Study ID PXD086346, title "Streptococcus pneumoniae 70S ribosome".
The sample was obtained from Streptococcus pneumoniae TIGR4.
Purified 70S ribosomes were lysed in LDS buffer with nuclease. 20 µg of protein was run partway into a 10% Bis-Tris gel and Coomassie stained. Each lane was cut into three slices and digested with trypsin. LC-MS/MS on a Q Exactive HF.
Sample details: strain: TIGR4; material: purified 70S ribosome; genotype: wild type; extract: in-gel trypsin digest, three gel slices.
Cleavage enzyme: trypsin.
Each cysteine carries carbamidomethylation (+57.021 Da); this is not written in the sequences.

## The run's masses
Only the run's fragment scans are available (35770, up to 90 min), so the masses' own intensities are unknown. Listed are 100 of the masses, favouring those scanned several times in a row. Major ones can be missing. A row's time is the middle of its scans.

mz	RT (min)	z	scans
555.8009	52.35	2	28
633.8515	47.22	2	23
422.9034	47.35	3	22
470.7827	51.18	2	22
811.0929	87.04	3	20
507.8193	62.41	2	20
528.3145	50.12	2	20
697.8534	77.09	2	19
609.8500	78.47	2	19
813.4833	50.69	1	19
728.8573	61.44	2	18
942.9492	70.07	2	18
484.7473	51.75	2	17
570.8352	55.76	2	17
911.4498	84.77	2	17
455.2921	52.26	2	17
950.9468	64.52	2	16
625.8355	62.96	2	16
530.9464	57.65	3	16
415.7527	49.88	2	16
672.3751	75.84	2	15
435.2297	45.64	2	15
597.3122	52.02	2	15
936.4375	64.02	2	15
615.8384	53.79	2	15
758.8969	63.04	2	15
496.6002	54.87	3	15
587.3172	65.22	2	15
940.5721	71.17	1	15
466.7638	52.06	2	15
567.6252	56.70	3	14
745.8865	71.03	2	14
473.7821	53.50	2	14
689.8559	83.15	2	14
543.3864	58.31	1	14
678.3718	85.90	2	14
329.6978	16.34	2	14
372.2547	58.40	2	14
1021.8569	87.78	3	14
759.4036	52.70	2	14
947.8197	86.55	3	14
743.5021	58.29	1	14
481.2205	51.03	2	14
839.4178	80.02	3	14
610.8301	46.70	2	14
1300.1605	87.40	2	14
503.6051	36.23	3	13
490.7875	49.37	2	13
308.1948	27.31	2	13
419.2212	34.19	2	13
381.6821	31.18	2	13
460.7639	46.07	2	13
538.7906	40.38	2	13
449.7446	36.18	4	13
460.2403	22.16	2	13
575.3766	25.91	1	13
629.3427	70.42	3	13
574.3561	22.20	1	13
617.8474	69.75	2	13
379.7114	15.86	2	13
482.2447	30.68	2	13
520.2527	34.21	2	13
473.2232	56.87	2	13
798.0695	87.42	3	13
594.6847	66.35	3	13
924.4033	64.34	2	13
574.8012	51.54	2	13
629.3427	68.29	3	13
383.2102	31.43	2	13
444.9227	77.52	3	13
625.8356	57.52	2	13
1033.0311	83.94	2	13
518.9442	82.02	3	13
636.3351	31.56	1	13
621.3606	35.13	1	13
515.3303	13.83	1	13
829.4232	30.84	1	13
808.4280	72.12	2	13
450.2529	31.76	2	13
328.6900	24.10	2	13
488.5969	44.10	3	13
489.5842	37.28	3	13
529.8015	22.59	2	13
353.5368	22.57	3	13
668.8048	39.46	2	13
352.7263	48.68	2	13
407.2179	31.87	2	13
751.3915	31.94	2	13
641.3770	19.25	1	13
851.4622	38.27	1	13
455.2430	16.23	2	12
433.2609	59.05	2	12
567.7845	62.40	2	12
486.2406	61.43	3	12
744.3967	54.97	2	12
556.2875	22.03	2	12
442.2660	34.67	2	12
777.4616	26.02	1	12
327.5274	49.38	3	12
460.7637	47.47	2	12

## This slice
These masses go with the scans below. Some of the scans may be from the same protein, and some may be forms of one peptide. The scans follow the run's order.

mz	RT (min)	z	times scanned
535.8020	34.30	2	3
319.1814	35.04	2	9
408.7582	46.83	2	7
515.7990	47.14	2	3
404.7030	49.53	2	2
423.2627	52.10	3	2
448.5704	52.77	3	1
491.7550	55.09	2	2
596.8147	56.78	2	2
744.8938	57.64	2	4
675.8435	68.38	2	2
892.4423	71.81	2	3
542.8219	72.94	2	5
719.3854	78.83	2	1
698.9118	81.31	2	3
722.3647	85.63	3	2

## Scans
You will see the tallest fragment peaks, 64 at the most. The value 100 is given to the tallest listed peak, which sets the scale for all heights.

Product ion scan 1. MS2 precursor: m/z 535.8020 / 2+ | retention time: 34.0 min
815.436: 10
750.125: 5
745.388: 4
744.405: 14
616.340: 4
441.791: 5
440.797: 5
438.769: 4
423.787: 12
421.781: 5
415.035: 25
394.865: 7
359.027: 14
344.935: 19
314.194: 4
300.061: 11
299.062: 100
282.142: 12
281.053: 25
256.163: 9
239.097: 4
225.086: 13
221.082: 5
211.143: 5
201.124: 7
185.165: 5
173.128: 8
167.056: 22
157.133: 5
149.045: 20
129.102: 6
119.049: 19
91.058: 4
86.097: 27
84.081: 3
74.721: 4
Annotation:
  616.340 y5
  744.405 y7
  815.436 y8
  256.163 b3
  86.097 imm(L/I)
Candidates, best first:
* AALAGAQEAIR: strong, 90%
From: Methionine import ATP-binding protein MetN (metN, Q97T09)

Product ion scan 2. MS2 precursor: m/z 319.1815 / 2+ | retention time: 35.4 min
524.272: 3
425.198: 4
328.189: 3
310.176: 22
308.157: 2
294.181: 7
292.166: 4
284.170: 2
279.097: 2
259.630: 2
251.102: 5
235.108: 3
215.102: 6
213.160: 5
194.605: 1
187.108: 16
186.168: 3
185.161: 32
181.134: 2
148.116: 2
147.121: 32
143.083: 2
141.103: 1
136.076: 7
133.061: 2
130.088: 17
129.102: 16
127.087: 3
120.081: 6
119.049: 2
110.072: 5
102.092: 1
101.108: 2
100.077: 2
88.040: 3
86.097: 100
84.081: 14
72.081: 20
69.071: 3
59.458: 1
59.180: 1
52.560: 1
Annotation: none made
Candidates, best first: unknown

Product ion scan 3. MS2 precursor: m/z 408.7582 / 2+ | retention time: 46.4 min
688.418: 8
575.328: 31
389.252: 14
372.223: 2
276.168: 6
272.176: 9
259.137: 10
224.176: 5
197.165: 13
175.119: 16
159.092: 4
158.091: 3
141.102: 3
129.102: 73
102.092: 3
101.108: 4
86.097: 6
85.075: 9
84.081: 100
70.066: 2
Annotation: none made
Candidates, best first: no confident match

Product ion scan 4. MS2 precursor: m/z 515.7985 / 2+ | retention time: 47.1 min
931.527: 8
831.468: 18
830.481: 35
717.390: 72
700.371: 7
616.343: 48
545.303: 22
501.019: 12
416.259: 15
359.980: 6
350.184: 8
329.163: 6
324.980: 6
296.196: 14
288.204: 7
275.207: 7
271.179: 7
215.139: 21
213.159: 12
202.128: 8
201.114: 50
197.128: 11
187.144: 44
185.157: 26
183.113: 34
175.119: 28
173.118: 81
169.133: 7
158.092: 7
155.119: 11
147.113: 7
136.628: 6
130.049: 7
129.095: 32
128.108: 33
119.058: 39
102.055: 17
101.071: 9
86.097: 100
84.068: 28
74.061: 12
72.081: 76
Annotation:
  175.119 y1
  288.204 y2
  416.259 y3
  545.303 y4
  616.343 y5
  717.390 y6
  830.481 y7
  931.527 y8
  158.092 y1-NH3
  271.179 y2-NH3
  700.371 y6-NH3
  183.113 b2-H2O
  296.196 b3-H2O
  187.144 int TL-CO
  197.128 int TL-H2O
  215.139 int TL
  72.081 imm(V)
  74.061 imm(T)
  86.097 imm(L/I)
  101.071 imm(Q)
  102.055 imm(E)
Candidates, best first:
* VTLTAEQLR: very strong, 99%
From: Methionine import ATP-binding protein MetN (metN, Q97T09)

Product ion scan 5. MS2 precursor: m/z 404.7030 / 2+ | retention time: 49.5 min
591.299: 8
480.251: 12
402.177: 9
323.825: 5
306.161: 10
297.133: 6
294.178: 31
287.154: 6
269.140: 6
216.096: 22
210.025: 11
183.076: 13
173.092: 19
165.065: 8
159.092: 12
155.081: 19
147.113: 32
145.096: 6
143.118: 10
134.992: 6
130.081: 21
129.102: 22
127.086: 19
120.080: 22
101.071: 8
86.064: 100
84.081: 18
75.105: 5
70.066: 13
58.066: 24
Annotation: none made
Candidates, best first: unidentified

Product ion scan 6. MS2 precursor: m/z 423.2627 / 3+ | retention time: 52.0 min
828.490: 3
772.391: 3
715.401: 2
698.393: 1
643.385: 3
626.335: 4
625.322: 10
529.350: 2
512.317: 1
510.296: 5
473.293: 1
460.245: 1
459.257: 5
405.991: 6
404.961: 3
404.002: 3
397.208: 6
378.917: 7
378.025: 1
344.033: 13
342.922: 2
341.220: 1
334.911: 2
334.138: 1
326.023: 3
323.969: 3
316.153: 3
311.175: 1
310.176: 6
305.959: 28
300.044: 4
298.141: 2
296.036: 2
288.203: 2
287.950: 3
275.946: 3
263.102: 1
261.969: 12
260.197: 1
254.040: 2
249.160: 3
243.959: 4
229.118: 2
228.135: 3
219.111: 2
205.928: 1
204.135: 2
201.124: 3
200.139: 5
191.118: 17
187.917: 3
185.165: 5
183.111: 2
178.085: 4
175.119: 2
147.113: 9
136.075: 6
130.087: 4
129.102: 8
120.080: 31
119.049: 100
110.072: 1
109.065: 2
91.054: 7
Annotation:
  147.113 y1
  204.135 y2
  459.257 y5
  828.490 y8
  129.102 y1-H2O
  130.087 y1-NH3
  310.176 b3-NH3
  185.165 a2
Candidates, best first:
* VINLLQKPSAGK: strong, 90%
From: Methionine import ATP-binding protein MetN (metN, Q97T09)

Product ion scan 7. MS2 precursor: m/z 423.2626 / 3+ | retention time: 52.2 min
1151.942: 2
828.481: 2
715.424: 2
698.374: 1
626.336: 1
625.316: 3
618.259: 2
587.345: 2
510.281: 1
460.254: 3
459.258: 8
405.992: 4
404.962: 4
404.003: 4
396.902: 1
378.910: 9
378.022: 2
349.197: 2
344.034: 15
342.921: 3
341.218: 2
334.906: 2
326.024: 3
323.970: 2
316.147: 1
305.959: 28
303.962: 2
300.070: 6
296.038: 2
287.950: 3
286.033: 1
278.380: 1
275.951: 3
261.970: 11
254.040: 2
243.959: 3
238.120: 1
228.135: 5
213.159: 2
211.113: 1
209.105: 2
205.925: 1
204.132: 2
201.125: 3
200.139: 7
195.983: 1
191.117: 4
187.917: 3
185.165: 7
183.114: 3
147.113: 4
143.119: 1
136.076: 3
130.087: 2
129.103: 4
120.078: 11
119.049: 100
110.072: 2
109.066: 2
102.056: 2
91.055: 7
Same precursor as scan 6 and at about the same time. Recurring here: that scan's y1, y2, y5 and y8.
Annotation:
  147.113 y1
  204.132 y2
  459.258 y5
  587.345 y6
  828.481 y8
  213.159 b2
  129.103 y1-H2O
  130.087 y1-NH3
  698.374 y7-NH3
  349.197 y7-H2O^2
  185.165 a2
Candidates, best first:
* VINLLQKPSAGK: strong, 90%
From: Methionine import ATP-binding protein MetN (metN, Q97T09)

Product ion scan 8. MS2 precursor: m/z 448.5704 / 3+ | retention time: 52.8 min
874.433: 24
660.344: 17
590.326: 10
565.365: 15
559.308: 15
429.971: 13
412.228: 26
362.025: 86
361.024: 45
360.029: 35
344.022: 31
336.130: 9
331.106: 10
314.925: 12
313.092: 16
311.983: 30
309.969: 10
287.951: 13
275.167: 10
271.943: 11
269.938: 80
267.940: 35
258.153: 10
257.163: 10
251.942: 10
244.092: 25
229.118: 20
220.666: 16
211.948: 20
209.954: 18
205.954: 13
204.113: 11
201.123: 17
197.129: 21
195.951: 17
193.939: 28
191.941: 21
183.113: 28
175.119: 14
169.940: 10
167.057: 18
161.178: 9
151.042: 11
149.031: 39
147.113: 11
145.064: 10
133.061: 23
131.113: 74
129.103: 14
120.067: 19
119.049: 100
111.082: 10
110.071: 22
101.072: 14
Annotation:
  147.113 y1
  275.167 y2
  412.228 y3
  559.308 y4
  660.344 y5
  874.433 y7
  229.118 b2
  129.103 y1-H2O
  201.123 a2
  101.072 imm(Q)
  110.071 imm(H)
Candidates, best first:
* LDQIDVTFHQK: strong, 90%
From: Methionine import ATP-binding protein MetN (metN, Q97T09)

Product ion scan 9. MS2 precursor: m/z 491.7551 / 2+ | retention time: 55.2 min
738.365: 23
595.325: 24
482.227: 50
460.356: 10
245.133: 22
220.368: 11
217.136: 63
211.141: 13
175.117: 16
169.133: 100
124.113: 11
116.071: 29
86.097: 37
Annotation:
  175.117 y1
  738.365 y6
  245.133 b2
  217.136 a2
  86.097 imm(L/I)
Candidates, best first:
* MIIGETYR: weak, 45%
* MILGETYR: weak, 45%
* anything else: very weak, 10%
These differ only by I and L, which have the same mass.
From: Putative helix-turn-helix DNA binding protein (E8ZCW9)

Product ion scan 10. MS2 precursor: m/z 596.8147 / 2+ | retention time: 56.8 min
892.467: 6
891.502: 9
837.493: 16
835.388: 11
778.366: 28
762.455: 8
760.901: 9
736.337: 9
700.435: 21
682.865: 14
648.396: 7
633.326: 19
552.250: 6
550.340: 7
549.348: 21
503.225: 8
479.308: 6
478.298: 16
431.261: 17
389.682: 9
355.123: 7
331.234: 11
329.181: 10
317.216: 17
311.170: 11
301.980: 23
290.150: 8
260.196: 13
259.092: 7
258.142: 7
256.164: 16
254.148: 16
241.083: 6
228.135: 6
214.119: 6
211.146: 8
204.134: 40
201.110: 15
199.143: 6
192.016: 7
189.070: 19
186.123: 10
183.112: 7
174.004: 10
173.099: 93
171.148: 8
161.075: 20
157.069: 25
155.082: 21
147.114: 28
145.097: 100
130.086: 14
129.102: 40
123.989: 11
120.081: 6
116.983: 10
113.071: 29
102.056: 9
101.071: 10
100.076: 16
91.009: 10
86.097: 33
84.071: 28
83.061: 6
Annotation:
  147.114 y1
  260.196 y2
  331.234 y3
  478.298 y4
  549.348 y5
  648.396 y6
  762.455 y7
  891.502 y8
  129.102 y1-H2O
  130.086 y1-NH3
  155.082 b2-H2O
  145.097 a2
  290.150 int AFA
  86.097 imm(L/I)
  102.056 imm(E)
  120.081 imm(F)
Candidates, best first:
* TAEENVAFALK: very strong, 99%
From: Methionine import ATP-binding protein MetN (metN, Q97T09)

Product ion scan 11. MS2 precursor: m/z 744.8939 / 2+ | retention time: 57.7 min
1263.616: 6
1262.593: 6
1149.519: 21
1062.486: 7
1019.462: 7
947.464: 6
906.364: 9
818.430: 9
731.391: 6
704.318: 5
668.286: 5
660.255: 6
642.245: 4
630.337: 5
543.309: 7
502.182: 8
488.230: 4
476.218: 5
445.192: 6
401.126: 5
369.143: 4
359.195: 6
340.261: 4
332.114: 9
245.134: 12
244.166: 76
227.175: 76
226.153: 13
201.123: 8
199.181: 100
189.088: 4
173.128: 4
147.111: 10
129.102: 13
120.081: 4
Annotation:
  147.111 y1
  244.166 y2
  359.195 y3
  543.309 y5
  630.337 y6
  731.391 y7
  818.430 y8
  947.464 y9
  1062.486 y10
  1149.519 y11
  1262.593 y12
  227.175 b2
  340.261 b3
  129.102 y1-H2O
  226.153 y2-H2O
  199.181 a2
  173.128 int IS-CO
  189.088 int ST
  201.123 int IS
  445.192 int ISDE
Candidates, best first:
* ILISDESTSALDPK: very strong, 99%
From: Methionine import ATP-binding protein MetN (metN, Q97T09)

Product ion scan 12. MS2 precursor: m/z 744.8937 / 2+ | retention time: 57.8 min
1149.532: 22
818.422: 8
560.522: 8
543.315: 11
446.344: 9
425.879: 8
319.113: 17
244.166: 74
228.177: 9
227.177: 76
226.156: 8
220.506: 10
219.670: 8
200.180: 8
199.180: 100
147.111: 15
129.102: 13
Same precursor as scan 11 and at about the same time. Shared peaks include scan 11's b2, y1, y2, y5, y8 and y11.
Annotation:
  147.111 y1
  244.166 y2
  543.315 y5
  818.422 y8
  1149.532 y11
  227.177 b2
  129.102 y1-H2O
  226.156 y2-H2O
  199.180 a2
Candidates, best first:
* ILISDESTSALDPK: strong, 90%
From: Methionine import ATP-binding protein MetN (metN, Q97T09)

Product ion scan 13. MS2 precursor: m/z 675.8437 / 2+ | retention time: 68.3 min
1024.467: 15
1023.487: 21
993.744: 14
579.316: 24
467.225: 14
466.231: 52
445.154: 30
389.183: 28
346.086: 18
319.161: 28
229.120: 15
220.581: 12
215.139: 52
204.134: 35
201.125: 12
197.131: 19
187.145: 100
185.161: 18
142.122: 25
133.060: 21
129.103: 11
Annotation:
  204.134 y2
  319.161 y3
  466.231 y4
  579.316 y5
  215.139 b2
  129.103 y1-H2O
  197.131 b2-H2O
  187.145 a2
  201.125 int ID-CO
  229.120 int ID
  346.086 int DDD
  445.154 int DDDV
Candidates, best first:
* ITIDDDVIFDGK: strong, 90%
From: Methionine import ATP-binding protein MetN (metN, Q97T09)

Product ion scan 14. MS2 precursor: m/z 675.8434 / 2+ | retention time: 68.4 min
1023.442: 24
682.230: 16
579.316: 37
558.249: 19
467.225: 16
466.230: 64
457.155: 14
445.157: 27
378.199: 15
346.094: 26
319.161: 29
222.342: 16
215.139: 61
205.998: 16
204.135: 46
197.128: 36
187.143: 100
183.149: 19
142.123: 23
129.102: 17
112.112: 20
The same precursor as scan 13 and at about the same time. Shared peaks include scan 13's b2, y2, y3, y4 and y5.
Annotation:
  204.135 y2
  319.161 y3
  466.230 y4
  579.316 y5
  215.139 b2
  129.102 y1-H2O
  197.128 b2-H2O
  187.143 a2
  445.157 int DDDV
Candidates, best first:
* ITIDDDVIFDGK: strong, 90%
From: Methionine import ATP-binding protein MetN (metN, Q97T09)

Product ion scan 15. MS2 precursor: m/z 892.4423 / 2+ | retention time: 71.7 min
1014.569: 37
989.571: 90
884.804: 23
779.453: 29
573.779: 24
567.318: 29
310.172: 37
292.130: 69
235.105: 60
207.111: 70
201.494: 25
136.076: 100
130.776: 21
Annotation:
  310.172 y2
  989.571 y8
  235.105 b2
  292.130 b3
  207.111 a2
  567.318 int PLLNE
  136.076 imm(Y)
Candidates, best first:
* YAGASTDEPLLNELYK: strong, 90%
From: Methionine import ATP-binding protein MetN (metN, Q97T09)

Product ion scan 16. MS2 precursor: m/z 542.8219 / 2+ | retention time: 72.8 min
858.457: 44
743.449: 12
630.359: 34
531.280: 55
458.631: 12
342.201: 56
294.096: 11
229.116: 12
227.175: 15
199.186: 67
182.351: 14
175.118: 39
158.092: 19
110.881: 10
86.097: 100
Annotation:
  175.118 y1
  531.280 y5
  630.359 y6
  743.449 y7
  858.457 y8
  227.175 b2
  342.201 b3
  158.092 y1-NH3
  229.116 int LD
  86.097 imm(L/I)
Candidates, best first:
* LLDLVGLADR: very strong, 99%
From: Methionine import ATP-binding protein MetN (metN, Q97T09)

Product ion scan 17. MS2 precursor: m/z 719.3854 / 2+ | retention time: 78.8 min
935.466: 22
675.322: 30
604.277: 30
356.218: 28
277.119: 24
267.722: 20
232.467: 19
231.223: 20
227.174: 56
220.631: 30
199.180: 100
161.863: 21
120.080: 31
Annotation:
  675.322 y6
  935.466 y8
  227.174 b2
  356.218 b3
  199.180 a2
  277.119 int EF
  120.080 imm(F)
Candidates, best first:
* ILEFFLAQEAEK: strong, 90%
From: Integral membrane protein (SP_1668, A0A0H2UR23)

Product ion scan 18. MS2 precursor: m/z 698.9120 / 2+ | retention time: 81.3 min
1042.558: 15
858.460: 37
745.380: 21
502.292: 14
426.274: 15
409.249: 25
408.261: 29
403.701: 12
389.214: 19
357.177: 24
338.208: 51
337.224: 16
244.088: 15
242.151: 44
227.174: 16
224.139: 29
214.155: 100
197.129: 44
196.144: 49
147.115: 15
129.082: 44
Annotation:
  147.115 y1
  389.214 y3
  502.292 y4
  745.380 y6
  858.460 y7
  242.151 b2
  426.274 b4
  224.139 b2-H2O
  337.224 b3-H2O
  338.208 b3-NH3
  408.261 b4-H2O
  409.249 b4-NH3
  214.155 a2
  227.174 int IL
  357.177 int LQD
Candidates, best first:
* QILALLQDLNQK: very strong, 99%
From: Methionine import ATP-binding protein MetN (metN, Q97T09)

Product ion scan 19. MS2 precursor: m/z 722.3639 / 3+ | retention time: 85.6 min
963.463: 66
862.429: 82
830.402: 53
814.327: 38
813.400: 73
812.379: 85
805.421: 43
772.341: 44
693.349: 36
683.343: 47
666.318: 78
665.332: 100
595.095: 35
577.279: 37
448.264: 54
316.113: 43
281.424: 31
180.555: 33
Annotation:
  448.264 y4
  805.421 y7
  862.429 y8
  963.463 y9
  683.343 b6
  830.402 b7
  665.332 b6-H2O
  666.318 b6-NH3
  812.379 b7-H2O
  316.113 int DEA
Candidates, best first:
* QPLTQDFISTATGIDEAMVK: strong, 90%
From: Methionine import ATP-binding protein MetN (metN, Q97T09)

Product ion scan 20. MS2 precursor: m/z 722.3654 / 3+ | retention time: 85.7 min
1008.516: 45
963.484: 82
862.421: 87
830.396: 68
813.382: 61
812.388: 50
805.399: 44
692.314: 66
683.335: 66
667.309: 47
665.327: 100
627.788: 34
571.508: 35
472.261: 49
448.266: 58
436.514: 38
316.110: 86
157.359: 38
The same precursor as scan 19 and at about the same time. The peaks in common include that scan's b6, b7, y4, y8 and y9.
Annotation:
  448.266 y4
  692.314 y6
  805.399 y7
  862.421 y8
  963.484 y9
  683.335 b6
  830.396 b7
  665.327 b6-H2O
  812.388 b7-H2O
  813.382 b7-NH3
  316.110 int DEA
Candidates, best first:
* QPLTQDFISTATGIDEAMVK: strong, 90%
From: Methionine import ATP-binding protein MetN (metN, Q97T09)

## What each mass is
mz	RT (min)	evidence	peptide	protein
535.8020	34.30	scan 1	AALAGAQEAIR	metN
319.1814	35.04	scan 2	unknown	-
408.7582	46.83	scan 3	unknown	-
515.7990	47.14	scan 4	VTLTAEQLR	metN
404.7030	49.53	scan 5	unknown	-
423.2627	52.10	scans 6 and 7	VINLLQKPSAGK	metN
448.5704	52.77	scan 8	LDQIDVTFHQK	metN
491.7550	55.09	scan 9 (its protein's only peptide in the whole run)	MIIGETYR (I or L uncertain)	Putative helix-turn-helix DNA binding protein (E8ZCW9) (rests on one peptide)
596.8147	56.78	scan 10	TAEENVAFALK	metN
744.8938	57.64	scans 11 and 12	ILISDESTSALDPK	metN
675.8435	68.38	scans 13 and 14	ITIDDDVIFDGK	metN
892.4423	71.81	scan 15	YAGASTDEPLLNELYK	metN
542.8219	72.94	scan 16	LLDLVGLADR	metN
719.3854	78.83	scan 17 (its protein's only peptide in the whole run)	ILEFFLAQEAEK	Integral membrane protein (A0A0H2UR23) (rests on one peptide)
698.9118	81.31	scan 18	QILALLQDLNQK	metN
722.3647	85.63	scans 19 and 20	QPLTQDFISTATGIDEAMVK	metN

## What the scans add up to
- Scans 1, 4, 6, 7, 8, 10, 11, 12, 13, 14, 15, 16, 18, 19 and 20: 11 peptides of Methionine import ATP-binding protein MetN (metN, Q97T09). These scans cover residues 8-18, 54-86, 106-116, 132-141, 169-182, 186-197, 242-261, 282-297 and 330-340 of its 353 residues.